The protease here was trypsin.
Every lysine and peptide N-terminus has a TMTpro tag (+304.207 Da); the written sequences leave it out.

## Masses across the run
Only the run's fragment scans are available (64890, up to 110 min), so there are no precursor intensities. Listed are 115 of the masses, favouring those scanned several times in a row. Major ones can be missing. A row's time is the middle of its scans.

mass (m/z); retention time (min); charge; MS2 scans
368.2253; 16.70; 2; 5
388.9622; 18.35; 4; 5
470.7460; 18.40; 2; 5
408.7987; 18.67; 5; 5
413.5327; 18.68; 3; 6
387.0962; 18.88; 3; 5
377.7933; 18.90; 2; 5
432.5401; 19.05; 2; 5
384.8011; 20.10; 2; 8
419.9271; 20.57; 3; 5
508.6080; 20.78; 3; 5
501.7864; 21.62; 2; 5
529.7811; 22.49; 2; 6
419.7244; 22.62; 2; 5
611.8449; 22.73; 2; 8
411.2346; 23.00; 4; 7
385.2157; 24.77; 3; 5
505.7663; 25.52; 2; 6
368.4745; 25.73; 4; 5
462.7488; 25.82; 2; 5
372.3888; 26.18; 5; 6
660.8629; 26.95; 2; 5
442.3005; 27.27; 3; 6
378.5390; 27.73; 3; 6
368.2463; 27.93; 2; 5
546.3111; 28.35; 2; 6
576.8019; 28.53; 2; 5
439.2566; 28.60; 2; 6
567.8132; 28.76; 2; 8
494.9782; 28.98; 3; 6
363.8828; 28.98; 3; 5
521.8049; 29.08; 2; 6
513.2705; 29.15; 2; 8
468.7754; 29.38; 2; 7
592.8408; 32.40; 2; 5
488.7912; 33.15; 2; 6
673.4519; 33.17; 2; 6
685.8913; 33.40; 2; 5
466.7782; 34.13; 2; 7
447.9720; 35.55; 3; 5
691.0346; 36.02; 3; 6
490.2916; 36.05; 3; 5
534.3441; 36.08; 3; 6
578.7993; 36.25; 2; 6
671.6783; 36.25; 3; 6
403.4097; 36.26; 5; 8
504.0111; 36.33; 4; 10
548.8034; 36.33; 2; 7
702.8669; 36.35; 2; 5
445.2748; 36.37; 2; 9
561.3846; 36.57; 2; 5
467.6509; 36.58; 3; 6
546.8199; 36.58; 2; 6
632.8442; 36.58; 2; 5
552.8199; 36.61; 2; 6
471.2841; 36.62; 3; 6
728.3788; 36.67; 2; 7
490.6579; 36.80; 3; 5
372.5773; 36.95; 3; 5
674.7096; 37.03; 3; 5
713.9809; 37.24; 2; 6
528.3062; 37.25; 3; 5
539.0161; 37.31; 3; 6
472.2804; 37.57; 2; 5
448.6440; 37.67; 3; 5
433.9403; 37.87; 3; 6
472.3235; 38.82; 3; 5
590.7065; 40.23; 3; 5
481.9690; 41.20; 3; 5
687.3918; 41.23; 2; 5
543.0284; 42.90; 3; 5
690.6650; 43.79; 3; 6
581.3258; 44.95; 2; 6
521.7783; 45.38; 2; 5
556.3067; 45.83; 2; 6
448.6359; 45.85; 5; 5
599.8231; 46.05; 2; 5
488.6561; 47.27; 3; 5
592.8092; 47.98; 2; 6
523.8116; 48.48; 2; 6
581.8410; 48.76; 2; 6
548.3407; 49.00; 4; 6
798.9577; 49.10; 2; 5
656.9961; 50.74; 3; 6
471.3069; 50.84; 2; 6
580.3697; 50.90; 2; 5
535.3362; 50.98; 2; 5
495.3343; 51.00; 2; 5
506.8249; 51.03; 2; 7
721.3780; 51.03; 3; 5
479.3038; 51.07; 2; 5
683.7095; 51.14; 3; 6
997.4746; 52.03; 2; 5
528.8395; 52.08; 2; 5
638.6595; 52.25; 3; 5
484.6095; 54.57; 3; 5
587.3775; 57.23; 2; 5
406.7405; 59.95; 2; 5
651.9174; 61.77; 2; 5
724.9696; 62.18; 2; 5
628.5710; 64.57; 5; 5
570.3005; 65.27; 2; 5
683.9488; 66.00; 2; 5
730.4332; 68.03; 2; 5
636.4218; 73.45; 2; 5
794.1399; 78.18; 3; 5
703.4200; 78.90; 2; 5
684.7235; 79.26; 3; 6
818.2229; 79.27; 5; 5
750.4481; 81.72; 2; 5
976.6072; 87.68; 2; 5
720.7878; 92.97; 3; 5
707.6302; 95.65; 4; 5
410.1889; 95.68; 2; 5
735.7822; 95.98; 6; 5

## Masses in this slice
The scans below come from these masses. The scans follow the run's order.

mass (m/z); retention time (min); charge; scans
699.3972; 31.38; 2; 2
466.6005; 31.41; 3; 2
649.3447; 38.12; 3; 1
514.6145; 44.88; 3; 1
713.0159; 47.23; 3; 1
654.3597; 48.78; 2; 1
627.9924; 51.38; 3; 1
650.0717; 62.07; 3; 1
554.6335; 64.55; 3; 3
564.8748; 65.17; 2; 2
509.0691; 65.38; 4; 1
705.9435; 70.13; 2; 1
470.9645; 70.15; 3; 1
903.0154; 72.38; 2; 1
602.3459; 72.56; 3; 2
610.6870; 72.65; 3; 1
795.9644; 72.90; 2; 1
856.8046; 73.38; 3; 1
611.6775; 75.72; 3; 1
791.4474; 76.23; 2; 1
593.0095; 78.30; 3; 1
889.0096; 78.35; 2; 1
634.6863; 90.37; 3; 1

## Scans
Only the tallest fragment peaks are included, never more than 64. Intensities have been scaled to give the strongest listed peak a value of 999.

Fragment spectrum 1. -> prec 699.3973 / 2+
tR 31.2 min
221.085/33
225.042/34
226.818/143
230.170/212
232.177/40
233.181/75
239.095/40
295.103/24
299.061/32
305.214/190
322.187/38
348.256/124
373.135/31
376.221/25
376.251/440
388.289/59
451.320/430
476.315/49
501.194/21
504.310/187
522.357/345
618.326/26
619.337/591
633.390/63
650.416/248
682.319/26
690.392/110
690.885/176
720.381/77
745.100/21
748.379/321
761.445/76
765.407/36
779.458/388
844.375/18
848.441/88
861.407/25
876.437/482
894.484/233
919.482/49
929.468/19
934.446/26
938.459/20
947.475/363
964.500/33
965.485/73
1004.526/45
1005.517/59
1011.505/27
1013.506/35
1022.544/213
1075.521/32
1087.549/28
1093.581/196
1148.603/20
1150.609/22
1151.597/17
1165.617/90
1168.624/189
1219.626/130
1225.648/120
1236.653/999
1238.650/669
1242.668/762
First choice: AQDEQAK 0.99
Fragment ions: y1 = 451.320, y2 = 522.357, y3 = 650.416, y4 = 779.458, y5 = 894.484, y6 = 1022.544, b1 = 376.251, b2 = 504.310, b3 = 619.337, b4 = 748.379, b5 = 876.437, b6 = 947.475, y3-NH3 = 633.390, y4-H2O = 761.445, y6-H2O = 1004.526, y6-NH3 = 1005.517, b6-H2O = 929.468, a1 = 348.256, a2 = 476.315, a4 = 720.381, a5 = 848.441, a6 = 919.482, p-H2O^2+ = 690.392, p-NH3^2+ = 690.885, int(QDE) = 373.135, int(QDEQ) = 501.194, cleaved tag = 305.214

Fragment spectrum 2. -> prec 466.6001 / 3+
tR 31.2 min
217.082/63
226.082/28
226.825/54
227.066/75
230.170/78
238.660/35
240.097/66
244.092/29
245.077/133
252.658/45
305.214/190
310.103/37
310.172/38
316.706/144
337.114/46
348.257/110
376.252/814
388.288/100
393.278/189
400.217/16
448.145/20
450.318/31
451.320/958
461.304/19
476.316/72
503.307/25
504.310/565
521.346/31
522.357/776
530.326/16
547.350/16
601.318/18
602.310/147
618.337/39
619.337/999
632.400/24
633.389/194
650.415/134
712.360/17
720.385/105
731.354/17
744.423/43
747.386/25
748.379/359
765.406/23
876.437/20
The same neutral mass as scan 1, at another charge and at about the same time. The peaks in common include that scan's b1, b2, b3, b4, b5, y1, y2 and y3.
First choice: AQDEQAK 0.99
Fragment ions: y1 = 451.320, y2 = 522.357, y3 = 650.415, b1 = 376.252, b2 = 504.310, b3 = 619.337, b4 = 748.379, b5 = 876.437, y3-H2O = 632.400, y3-NH3 = 633.389, b3-NH3 = 602.310, b4-NH3 = 731.354, a1 = 348.257, a2 = 476.316, a4 = 720.385, int(DE-CO) = 217.082, int(DE-H2O) = 227.066, int(QD) = 244.092, int(DE) = 245.077, cleaved tag = 305.214

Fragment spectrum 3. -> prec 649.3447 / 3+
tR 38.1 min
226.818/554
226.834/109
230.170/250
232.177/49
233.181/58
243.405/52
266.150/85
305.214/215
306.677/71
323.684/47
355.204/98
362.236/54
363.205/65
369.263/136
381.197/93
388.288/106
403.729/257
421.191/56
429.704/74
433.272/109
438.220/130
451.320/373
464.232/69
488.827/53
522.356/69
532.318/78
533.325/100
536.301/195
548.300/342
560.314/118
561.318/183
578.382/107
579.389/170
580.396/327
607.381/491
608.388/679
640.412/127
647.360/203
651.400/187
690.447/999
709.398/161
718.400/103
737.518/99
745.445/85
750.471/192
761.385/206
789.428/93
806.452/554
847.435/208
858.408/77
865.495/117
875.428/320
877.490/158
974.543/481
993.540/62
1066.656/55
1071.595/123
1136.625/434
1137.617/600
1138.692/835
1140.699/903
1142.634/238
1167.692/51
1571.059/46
First choice: GNGNNNPPAPPPPGSVR 0.99
Fragment ions: y6^2+ = 306.677, y7 = 709.398, y7^2+ = 355.204, y8 = 806.452, y8^2+ = 403.729, y9 = 877.490, y10 = 974.543, y11 = 1071.595, y11^2+ = 536.301, b1 = 362.236, b5 = 761.385, b6 = 875.428, y8-NH3 = 789.428, b6-NH3 = 858.408, a6 = 847.435, int(PPA) = 266.150, int(PPAP) = 363.205, cleaved tag = 305.214

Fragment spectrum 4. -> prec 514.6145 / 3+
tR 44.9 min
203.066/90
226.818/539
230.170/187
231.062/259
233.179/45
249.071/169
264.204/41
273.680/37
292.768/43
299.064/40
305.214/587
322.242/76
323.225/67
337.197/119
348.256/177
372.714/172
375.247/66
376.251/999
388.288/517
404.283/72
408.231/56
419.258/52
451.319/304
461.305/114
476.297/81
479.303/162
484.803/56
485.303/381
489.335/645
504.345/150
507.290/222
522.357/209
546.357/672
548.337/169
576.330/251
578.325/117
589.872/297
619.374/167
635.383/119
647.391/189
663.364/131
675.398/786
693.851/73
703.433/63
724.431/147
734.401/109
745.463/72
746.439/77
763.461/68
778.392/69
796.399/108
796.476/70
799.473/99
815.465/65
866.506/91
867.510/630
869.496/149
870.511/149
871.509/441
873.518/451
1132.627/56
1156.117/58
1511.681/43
First choice: AIGEAKDDD 0.99
Fragment ions: y2 = 249.071, y4 = 796.399, b1 = 376.251, b2 = 489.335, b3 = 546.357, b4 = 675.398, b5 = 746.439, b6^2+ = 589.872, b7^2+ = 647.391, y2-H2O = 231.062, y4-H2O = 778.392, a1 = 348.256, int(AKD) = 619.374, int(KDD) = 663.364, int(AKDD) = 734.401, cleaved tag = 305.214

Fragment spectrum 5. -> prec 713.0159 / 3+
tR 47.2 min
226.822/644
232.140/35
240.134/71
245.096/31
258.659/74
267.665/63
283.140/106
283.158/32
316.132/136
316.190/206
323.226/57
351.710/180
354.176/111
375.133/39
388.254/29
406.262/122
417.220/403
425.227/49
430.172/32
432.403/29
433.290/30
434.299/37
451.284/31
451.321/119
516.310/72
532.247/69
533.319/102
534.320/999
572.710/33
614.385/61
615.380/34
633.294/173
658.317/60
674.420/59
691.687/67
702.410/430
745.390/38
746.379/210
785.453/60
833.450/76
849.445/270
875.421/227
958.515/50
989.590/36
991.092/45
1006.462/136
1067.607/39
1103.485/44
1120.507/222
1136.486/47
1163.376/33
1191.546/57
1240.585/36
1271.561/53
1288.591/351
First choice: TQPAM[Oxidation]PANMELTDGGQR 0.99
Fragment ions: y4 = 417.220, y5 = 532.247, y6 = 633.294, y7 = 746.379, y8 = 875.421, y9 = 1006.462, y10 = 1120.507, y11 = 1191.546, y12 = 1288.591, b1 = 406.262, b2 = 534.320, b4 = 702.410, b5 = 849.445, y10-NH3 = 1103.485, y12-NH3 = 1271.561, b2-H2O = 516.310, a4 = 674.420, p-CH4SO^3+ = 691.687, int(M[Oxidation]P) = 245.096, int(PAN) = 283.140, int(PAM[Oxidation]) = 316.132, int(NME) = 375.133, int(M[Oxidation]PAN) = 430.172

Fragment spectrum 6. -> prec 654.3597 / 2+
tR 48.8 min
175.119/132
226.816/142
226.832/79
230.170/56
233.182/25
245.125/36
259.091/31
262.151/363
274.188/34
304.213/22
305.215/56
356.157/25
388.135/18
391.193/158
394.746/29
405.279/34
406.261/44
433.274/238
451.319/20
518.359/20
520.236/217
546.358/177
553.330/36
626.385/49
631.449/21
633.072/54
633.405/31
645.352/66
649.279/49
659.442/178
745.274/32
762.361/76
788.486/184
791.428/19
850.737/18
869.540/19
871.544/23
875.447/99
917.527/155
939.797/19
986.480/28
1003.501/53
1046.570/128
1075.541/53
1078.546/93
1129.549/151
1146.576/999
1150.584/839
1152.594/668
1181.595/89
First choice: QLLEEESR 0.99
Fragment ions: y1 = 175.119, y2 = 262.151, y3 = 391.193, y4 = 520.236, y5 = 649.279, y6 = 762.361, y7 = 875.447, b1 = 433.274, b2 = 546.358, b3 = 659.442, b4 = 788.486, b5 = 917.527, b6 = 1046.570, y2-NH3 = 245.125, a1 = 405.279, a2 = 518.359, a3 = 631.449, p-H2O^2+ = 645.352, int(EEE) = 388.135, cleaved tag = 305.215

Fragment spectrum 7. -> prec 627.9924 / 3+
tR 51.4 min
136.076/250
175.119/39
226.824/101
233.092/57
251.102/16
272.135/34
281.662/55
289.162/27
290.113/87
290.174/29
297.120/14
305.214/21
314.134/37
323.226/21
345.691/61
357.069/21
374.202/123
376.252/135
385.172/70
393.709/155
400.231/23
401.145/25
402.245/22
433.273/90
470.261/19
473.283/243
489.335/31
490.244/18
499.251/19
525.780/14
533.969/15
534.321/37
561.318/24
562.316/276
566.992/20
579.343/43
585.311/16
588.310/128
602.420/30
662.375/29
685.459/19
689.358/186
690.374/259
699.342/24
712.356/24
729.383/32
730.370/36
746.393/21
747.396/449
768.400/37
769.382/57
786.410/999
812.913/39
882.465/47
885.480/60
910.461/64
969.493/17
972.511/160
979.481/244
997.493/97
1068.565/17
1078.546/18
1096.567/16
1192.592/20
First choice: AGEQGYSVPTDAINR 0.99
Fragment ions: y1 = 175.119, y2 = 289.162, y3 = 402.245, y4 = 473.283, y5 = 588.310, y6 = 689.358, y7 = 786.410, y7^2+ = 393.709, y8 = 885.480, y9 = 972.511, y11 = 1192.592, b1 = 376.252, b2 = 433.273, b3 = 562.316, b4 = 690.374, b5 = 747.396, b6 = 910.461, b7 = 997.493, b8 = 1096.567, y2-NH3 = 272.135, y7-H2O = 768.400, y7-NH3 = 769.382, b5-H2O = 729.383, b5-NH3 = 730.370, b7-H2O = 979.481, b8-H2O = 1078.546, a3 = 534.321, a4 = 662.375, a6 = 882.465, a7 = 969.493, a8 = 1068.565, int(YS-H2O) = 233.092, int(YS) = 251.102, int(PTD) = 314.134, int(PTDA) = 385.172, immonium Y = 136.076, cleaved tag = 305.214

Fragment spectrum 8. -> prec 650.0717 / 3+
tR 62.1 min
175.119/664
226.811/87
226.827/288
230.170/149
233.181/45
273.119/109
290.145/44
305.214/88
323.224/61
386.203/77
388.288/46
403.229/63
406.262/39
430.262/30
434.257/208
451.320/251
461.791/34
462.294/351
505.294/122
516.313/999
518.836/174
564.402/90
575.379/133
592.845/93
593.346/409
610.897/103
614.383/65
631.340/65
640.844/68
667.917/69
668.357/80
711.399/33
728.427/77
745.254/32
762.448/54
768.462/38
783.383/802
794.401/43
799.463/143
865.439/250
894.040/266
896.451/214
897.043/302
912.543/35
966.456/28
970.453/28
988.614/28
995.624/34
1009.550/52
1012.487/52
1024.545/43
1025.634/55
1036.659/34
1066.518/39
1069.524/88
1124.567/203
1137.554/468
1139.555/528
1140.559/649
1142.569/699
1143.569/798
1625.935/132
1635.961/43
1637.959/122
First choice: KADLIANYK 0.90
Fragment ions: y1 = 451.320, y2 = 614.383, y3 = 728.427, y4 = 799.463, y5 = 912.543, y6 = 1025.634, b3^2+ = 462.294, b4 = 1036.659, b4^2+ = 518.836, b5^2+ = 575.379, b6^2+ = 610.897, b7^2+ = 667.917, y3-NH3 = 711.399, cleaved tag = 305.214

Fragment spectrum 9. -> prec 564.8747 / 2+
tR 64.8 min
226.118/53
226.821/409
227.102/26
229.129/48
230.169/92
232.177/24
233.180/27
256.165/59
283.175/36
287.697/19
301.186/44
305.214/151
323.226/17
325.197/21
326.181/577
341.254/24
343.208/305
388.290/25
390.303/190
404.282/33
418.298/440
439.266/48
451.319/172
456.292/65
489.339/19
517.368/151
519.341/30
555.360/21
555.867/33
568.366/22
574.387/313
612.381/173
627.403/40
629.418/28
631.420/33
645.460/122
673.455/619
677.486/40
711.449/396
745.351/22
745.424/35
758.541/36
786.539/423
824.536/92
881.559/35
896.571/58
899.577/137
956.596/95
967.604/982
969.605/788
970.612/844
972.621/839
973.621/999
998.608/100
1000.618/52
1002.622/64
First choice: IVGVIPAR 0.99
Fragment ions: y3 = 343.208, y4 = 456.292, y5 = 555.360, y6 = 612.381, y7 = 711.449, b1 = 418.298, b2 = 517.368, b3 = 574.387, b4 = 673.455, b5 = 786.539, y2-NH3 = 229.129, y3-H2O = 325.197, y3-NH3 = 326.181, y4-NH3 = 439.266, a1 = 390.303, a4 = 645.460, a5 = 758.541, p-H2O^2+ = 555.867, int(VGV) = 256.165, cleaved tag = 305.214

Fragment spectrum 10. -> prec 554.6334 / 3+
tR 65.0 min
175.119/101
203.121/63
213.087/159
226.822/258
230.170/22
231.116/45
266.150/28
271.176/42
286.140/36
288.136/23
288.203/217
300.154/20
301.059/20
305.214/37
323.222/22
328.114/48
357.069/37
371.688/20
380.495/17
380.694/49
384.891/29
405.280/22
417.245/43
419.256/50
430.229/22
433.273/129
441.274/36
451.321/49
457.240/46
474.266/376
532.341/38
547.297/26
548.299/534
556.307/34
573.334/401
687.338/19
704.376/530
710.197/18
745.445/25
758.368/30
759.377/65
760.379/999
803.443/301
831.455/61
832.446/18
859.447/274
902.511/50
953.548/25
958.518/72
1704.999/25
First choice: QDPDVVMVGEIR 0.99
Fragment ions: y1 = 175.119, y2 = 288.203, y3 = 417.245, y4 = 474.266, y5 = 573.334, y6 = 704.376, y7 = 803.443, y8 = 902.511, b1 = 433.273, b2 = 548.299, b4 = 760.379, b5 = 859.447, b6 = 958.518, y2-NH3 = 271.176, y4-NH3 = 457.240, y5-NH3 = 556.307, a1 = 405.280, a5 = 831.455, int(VM-CO) = 203.121, int(DP) = 213.087, int(VM) = 231.116, int(VGE) = 286.140, int(MVG) = 288.136, int(GEI) = 300.154, int(DPD) = 328.114, cleaved tag = 305.214

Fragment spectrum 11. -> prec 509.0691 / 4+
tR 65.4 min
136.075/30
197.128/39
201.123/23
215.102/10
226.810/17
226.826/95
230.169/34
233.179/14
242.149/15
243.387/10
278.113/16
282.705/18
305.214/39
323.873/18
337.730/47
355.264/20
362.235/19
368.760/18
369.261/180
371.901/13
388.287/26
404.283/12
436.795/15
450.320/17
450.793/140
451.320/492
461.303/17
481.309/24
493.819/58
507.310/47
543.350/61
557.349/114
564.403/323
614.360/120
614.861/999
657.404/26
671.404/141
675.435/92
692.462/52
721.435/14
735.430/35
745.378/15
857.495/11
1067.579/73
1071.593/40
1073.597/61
First choice: KYNVDIQIK 0.99
Fragment ions: y1 = 451.320, y2 = 564.403, y2^2+ = 282.705, y3 = 692.462, b1^2+ = 369.261, b2^2+ = 450.793, b4^2+ = 557.349, b5^2+ = 614.861, b6^2+ = 671.404, b7^2+ = 735.430, y3-NH3 = 675.435, int(VD) = 215.102, int(IQ) = 242.149, int(YN) = 278.113, immonium Y = 136.075, cleaved tag = 305.214

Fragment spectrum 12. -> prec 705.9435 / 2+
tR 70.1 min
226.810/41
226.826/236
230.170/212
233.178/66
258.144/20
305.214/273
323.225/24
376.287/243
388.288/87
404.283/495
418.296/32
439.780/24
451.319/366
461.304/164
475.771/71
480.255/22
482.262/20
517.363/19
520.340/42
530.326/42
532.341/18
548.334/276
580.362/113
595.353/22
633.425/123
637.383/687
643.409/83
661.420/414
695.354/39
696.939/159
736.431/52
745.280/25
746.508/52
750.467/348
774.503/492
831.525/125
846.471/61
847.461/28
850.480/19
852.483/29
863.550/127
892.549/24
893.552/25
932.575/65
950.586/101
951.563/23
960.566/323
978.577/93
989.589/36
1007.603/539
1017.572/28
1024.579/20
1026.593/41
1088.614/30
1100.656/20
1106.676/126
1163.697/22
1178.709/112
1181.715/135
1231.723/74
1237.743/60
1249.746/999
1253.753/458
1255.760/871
First choice: VGSLLGEK 0.99
Fragment ions: y1 = 451.319, y2 = 580.362, y3 = 637.383, y4 = 750.467, y5 = 863.550, y6 = 950.586, y7 = 1007.603, b1 = 404.283, b2 = 461.304, b3 = 548.334, b4 = 661.420, b5 = 774.503, b6 = 831.525, b7 = 960.566, y6-H2O = 932.575, y7-H2O = 989.589, b3-H2O = 530.326, b4-H2O = 643.409, a1 = 376.287, a3 = 520.340, a4 = 633.425, a5 = 746.508, p-H2O^2+ = 696.939, int(GSL) = 258.144, cleaved tag = 305.214

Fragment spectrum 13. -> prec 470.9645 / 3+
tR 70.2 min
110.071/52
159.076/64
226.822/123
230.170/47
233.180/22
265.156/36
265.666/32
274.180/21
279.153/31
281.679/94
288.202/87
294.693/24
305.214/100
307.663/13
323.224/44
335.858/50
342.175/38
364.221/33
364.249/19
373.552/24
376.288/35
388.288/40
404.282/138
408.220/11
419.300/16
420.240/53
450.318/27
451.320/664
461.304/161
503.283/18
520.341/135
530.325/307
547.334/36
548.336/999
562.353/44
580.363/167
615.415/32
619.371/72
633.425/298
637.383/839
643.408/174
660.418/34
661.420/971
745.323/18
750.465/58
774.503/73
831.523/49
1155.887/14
The same neutral mass as scan 12, at another charge and at about the same time. The peaks in common include scan 12's b3, b4, b5, b6, y1, y2, y3 and y4.
First choice: VGSLLGEK 0.99
Fragment ions: y1 = 451.320, y2 = 580.363, y3 = 637.383, y4 = 750.465, b1 = 404.282, b2 = 461.304, b3 = 548.336, b4 = 661.420, b5 = 774.503, b6 = 831.523, y2-H2O = 562.353, y2-H2O^2+ = 281.679, y3-H2O = 619.371, b3-H2O = 530.325, b4-H2O = 643.408, a1 = 376.288, a3 = 520.341, a4 = 633.425, cleaved tag = 305.214

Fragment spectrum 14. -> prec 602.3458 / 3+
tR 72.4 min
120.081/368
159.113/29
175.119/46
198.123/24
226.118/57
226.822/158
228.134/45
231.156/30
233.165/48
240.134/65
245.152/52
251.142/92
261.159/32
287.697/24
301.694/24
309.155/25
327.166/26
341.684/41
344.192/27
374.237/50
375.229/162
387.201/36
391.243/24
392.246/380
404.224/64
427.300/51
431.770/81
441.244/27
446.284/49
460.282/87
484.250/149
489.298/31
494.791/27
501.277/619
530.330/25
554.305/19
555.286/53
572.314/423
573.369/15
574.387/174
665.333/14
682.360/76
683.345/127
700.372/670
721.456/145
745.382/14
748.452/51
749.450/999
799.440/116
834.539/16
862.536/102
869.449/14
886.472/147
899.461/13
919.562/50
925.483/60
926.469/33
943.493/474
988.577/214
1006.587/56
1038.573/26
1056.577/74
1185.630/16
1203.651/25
First choice: SPIFLGSVQAPGATR 0.99
Fragment ions: y1 = 175.119, y4 = 404.224, y5 = 501.277, y5^2+ = 251.142, y6 = 572.314, y7 = 700.372, y8 = 799.440, y9 = 886.472, y10 = 943.493, y11 = 1056.577, y12 = 1203.651, b1 = 392.246, b2 = 489.298, b4 = 749.450, b5 = 862.536, b6 = 919.562, b7 = 1006.587, y4-NH3 = 387.201, y5-NH3 = 484.250, y6-H2O = 554.305, y6-NH3 = 555.286, y7-H2O = 682.360, y7-NH3 = 683.345, y7-H2O^2+ = 341.684, y9-NH3 = 869.449, y10-H2O = 925.483, y10-NH3 = 926.469, y11-H2O = 1038.573, y12-H2O = 1185.630, b7-H2O = 988.577, a3 = 574.387, a4 = 721.456, a5 = 834.539, int(APG) = 226.118, int(VQ) = 228.134, int(IF-CO) = 233.165, int(IF) = 261.159, int(PGAT) = 327.166, immonium F = 120.081

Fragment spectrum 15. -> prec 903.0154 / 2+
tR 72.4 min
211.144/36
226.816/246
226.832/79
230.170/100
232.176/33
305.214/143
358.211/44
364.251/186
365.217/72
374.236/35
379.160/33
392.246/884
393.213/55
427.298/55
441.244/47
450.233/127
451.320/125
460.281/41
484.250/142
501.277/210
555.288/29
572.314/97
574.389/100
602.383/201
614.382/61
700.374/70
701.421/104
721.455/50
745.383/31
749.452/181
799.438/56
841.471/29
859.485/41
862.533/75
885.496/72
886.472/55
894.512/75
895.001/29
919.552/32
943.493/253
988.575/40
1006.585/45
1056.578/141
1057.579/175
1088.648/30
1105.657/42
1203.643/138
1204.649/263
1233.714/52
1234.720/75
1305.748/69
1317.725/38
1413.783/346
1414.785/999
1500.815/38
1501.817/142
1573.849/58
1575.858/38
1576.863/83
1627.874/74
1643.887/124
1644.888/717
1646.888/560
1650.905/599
The same neutral mass as scan 14, in a different charge state and at about the same time. The peaks in common include scan 14's y5, y6, y7, y8, y9, y10, y11 and y12.
First choice: SPIFLGSVQAPGATR 0.99
Fragment ions: y5 = 501.277, y6 = 572.314, y7 = 700.374, y8 = 799.438, y9 = 886.472, y10 = 943.493, y11 = 1056.578, y12 = 1203.643, y14 = 1413.783, b1 = 392.246, b3 = 602.383, b4 = 749.452, b5 = 862.533, b6 = 919.552, b7 = 1006.585, b8 = 1105.657, b9 = 1233.714, y5-NH3 = 484.250, y6-NH3 = 555.288, b7-H2O = 988.575, a1 = 364.251, a3 = 574.389, a4 = 721.455, int(PIF) = 358.211, cleaved tag = 305.214, y11 isotope = 1057.579, b9 isotope = 1234.720

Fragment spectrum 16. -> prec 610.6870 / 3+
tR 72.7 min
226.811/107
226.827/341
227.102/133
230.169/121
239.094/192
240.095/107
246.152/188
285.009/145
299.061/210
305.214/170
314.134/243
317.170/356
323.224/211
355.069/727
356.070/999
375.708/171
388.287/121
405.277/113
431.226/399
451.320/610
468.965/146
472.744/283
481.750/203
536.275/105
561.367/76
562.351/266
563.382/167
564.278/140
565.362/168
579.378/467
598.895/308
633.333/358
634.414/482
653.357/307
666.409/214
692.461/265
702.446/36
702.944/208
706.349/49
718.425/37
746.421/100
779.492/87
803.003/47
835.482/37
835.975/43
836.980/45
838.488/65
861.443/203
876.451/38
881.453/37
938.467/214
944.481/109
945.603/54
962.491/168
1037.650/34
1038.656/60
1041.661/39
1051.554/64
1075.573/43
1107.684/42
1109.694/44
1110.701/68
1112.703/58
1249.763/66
First choice: YQGPMGIITNK 0.90
Fragment ions: y1 = 451.320, y2 = 565.362, y3 = 666.409, y4 = 779.492, b3 = 653.357, b5 = 881.453, b6 = 938.467, b7 = 1051.554, cleaved tag = 305.214

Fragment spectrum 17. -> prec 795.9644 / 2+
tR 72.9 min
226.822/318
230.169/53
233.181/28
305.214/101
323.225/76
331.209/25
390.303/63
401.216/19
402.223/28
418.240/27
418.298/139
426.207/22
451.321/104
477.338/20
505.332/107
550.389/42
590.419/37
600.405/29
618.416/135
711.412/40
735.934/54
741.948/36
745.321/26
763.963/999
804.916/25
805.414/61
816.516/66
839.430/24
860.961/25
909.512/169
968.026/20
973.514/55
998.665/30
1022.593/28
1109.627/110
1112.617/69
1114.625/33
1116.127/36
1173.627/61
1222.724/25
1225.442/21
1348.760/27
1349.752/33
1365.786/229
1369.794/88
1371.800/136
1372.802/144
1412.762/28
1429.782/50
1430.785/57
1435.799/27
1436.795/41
First choice: ISLPTPIM[Oxidation]SGVR 0.99
Fragment ions: y3 = 331.209, y4 = 418.240, y9 = 973.514, y11 = 1173.627, b1 = 418.298, b2 = 505.332, b3 = 618.416, b5 = 816.516, y4-NH3 = 401.216, y7-CH4SO = 711.412, y9-CH4SO = 909.512, y11-CH4SO = 1109.627, b3-H2O = 600.405, a1 = 390.303, a2 = 477.338, a3 = 590.419, p-CH4SO^2+ = 763.963, cleaved tag = 305.214

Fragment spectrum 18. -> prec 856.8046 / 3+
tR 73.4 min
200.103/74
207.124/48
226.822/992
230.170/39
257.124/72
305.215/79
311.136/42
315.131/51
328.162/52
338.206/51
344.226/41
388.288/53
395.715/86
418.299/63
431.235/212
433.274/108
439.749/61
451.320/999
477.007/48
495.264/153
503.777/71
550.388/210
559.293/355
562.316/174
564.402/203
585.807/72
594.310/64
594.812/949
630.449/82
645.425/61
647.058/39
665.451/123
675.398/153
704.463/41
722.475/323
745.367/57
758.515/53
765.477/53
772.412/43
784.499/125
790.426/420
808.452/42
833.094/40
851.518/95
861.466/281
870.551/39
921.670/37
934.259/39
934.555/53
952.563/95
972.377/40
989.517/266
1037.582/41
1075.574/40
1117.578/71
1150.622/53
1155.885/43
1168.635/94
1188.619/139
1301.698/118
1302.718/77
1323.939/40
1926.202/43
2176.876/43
First choice: QELDAQQALVSETEGTIK 0.99
Fragment ions: y1 = 451.320, y2 = 564.402, y3 = 665.451, y4 = 722.475, y5 = 851.518, y6 = 952.563, y8 = 1168.635, b1 = 433.274, b2 = 562.316, b3 = 675.398, b4 = 790.426, b5 = 861.466, b6 = 989.517, b7 = 1117.578, b8 = 1188.619, b9 = 1301.698, y4-H2O = 704.463, y6-H2O = 934.555, y8-H2O = 1150.622, b4-H2O = 772.412, int(AQ) = 200.103, int(QQ) = 257.124, int(DAQ) = 315.131, int(AQQ) = 328.162, cleaved tag = 305.215

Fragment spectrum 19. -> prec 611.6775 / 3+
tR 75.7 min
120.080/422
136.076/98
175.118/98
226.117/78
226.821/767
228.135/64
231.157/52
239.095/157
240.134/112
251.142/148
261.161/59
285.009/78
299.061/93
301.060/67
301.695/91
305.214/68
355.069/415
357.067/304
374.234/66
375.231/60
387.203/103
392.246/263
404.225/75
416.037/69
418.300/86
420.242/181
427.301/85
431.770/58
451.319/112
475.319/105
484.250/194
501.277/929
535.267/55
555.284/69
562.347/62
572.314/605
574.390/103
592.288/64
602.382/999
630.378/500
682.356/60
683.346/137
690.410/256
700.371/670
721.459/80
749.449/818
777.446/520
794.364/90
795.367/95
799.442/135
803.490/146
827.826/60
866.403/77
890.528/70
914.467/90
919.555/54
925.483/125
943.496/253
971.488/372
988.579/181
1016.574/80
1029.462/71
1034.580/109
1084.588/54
Against scan 15, this peptide measures about 27.99 Da heavier. Recurring here: that scan's b1, b3, b4, b6, y5, y6, y7 and y8. Shifted by that mass: scan 15's b7 to 1034.580, y9 to 914.467, y10 to 971.488.
First choice: SPIFLGS[Formyl]VQAPGATR 0.90
Fragment ions: y1 = 175.118, y4 = 404.225, y5 = 501.277, y5^2+ = 251.142, y6 = 572.314, y7 = 700.371, y8 = 799.442, y9 = 914.467, y10 = 971.488, b1 = 392.246, b3 = 602.382, b4 = 749.449, b6 = 919.555, b7 = 1034.580, y5-NH3 = 484.250, y6-NH3 = 555.284, y7-H2O = 682.356, y7-NH3 = 683.346, b7-H2O = 1016.574, a3 = 574.390, a4 = 721.459, int(APG) = 226.117, int(VQ) = 228.135, int(IF) = 261.161, immonium F = 120.080, cleaved tag = 305.214

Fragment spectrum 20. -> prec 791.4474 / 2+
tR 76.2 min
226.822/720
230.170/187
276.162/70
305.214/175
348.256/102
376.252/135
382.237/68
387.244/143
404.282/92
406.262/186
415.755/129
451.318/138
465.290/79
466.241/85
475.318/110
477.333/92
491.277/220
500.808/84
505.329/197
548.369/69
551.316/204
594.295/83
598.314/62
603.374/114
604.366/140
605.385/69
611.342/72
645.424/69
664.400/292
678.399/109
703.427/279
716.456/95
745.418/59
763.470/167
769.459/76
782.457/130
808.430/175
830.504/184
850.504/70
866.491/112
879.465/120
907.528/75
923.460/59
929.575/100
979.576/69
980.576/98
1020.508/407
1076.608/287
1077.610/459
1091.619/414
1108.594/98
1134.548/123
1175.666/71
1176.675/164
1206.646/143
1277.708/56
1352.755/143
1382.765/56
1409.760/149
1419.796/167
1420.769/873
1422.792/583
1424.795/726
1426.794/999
First choice: ADLVFGSNSVLR 0.99
Fragment ions: y8 = 879.465, y10 = 1091.619, y11 = 1206.646, b1 = 376.252, b2 = 491.277, b3 = 604.366, b4 = 703.427, b5 = 850.504, b6 = 907.528, b8 = 1108.594, a1 = 348.256, cleaved tag = 305.214

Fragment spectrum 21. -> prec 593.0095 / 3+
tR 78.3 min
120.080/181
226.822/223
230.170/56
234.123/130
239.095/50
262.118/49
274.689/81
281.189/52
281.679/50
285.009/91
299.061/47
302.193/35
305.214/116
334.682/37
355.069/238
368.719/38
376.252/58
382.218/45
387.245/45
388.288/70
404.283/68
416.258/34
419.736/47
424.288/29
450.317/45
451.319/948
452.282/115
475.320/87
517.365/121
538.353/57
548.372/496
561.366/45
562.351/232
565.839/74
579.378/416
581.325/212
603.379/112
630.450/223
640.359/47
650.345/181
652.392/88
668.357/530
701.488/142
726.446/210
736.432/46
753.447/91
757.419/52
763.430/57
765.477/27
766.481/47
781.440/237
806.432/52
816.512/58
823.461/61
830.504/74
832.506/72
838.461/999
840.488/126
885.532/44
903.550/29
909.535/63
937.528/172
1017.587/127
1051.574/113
First choice: FESLGVNFQK 0.99
Fragment ions: y1 = 451.319, y2 = 579.378, y3 = 726.446, y4 = 840.488, b1 = 452.282, b2 = 581.325, b3 = 668.357, b4 = 781.440, b5 = 838.461, b6 = 937.528, b7 = 1051.574, y2-H2O = 561.366, y2-NH3 = 562.351, y2-NH3^2+ = 281.679, y4-NH3 = 823.461, b3-H2O = 650.345, b4-H2O = 763.430, a1 = 424.288, a3 = 640.359, a4 = 753.447, a6 = 909.535, int(NF-CO) = 234.123, int(NF) = 262.118, immonium F = 120.080, cleaved tag = 305.214

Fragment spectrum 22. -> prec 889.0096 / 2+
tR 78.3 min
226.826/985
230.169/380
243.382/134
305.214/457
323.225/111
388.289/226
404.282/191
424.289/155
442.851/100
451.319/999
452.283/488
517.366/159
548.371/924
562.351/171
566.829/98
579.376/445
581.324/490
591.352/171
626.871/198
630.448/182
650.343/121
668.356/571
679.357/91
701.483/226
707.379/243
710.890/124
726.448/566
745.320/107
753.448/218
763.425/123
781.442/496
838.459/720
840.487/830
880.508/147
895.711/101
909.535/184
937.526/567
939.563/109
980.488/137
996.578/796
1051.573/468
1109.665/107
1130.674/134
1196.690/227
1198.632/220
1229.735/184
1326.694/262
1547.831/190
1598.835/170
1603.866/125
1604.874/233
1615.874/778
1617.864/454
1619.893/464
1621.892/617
The same neutral mass as scan 21, at another charge and at about the same time. Recurring here: scan 21's b4, b5, b6, b7, y1, y2, y3 and y4.
First choice: FESLGVNFQK 0.99
Fragment ions: y1 = 451.319, y2 = 579.376, y3 = 726.448, y4 = 840.487, y5 = 939.563, y6 = 996.578, y7 = 1109.665, y8 = 1196.690, b1 = 452.283, b2 = 581.324, b3 = 668.356, b4 = 781.442, b5 = 838.459, b6 = 937.526, b7 = 1051.573, b8 = 1198.632, b9 = 1326.694, y2-NH3 = 562.351, b3-H2O = 650.343, b4-H2O = 763.425, a1 = 424.289, a4 = 753.448, a6 = 909.535, cleaved tag = 305.214

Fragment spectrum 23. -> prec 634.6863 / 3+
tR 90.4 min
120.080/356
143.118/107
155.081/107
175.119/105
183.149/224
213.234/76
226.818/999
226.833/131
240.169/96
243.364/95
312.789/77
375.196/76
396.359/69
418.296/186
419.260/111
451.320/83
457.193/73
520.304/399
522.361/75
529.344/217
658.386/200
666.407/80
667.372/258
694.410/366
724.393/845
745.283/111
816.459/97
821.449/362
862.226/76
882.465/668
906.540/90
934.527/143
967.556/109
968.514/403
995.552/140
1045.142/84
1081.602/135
First choice: NTFGPIFYELIQR 0.99
Fragment ions: y1 = 175.119, y4 = 529.344, y5 = 658.386, y7 = 968.514, b1 = 419.260, b2 = 520.304, b3 = 667.372, b4 = 724.393, b5 = 821.449, b6 = 934.527, b7 = 1081.602, a6 = 906.540, int(GP) = 155.081, immonium F = 120.080

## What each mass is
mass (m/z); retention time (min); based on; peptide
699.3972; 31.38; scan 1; AQDEQAK
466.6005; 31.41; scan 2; AQDEQAK
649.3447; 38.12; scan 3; GNGNNNPPAPPPPGSVR
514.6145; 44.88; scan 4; AIGEAKDDD
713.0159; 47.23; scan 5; TQPAM[Oxidation]PANMELTDGGQR
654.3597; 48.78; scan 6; QLLEEESR
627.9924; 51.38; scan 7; AGEQGYSVPTDAINR
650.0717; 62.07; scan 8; KADLIANYK
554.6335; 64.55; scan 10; QDPDVVMVGEIR
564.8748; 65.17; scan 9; IVGVIPAR
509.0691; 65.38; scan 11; KYNVDIQIK
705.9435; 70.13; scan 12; VGSLLGEK
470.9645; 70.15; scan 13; VGSLLGEK
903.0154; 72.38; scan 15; SPIFLGSVQAPGATR
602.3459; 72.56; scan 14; SPIFLGSVQAPGATR
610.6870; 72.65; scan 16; YQGPMGIITNK
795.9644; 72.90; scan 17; ISLPTPIM[Oxidation]SGVR
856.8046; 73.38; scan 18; QELDAQQALVSETEGTIK
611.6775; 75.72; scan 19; SPIFLGS[Formyl]VQAPGATR
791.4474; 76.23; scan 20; ADLVFGSNSVLR
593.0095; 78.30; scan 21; FESLGVNFQK
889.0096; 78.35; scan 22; FESLGVNFQK
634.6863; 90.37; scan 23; NTFGPIFYELIQR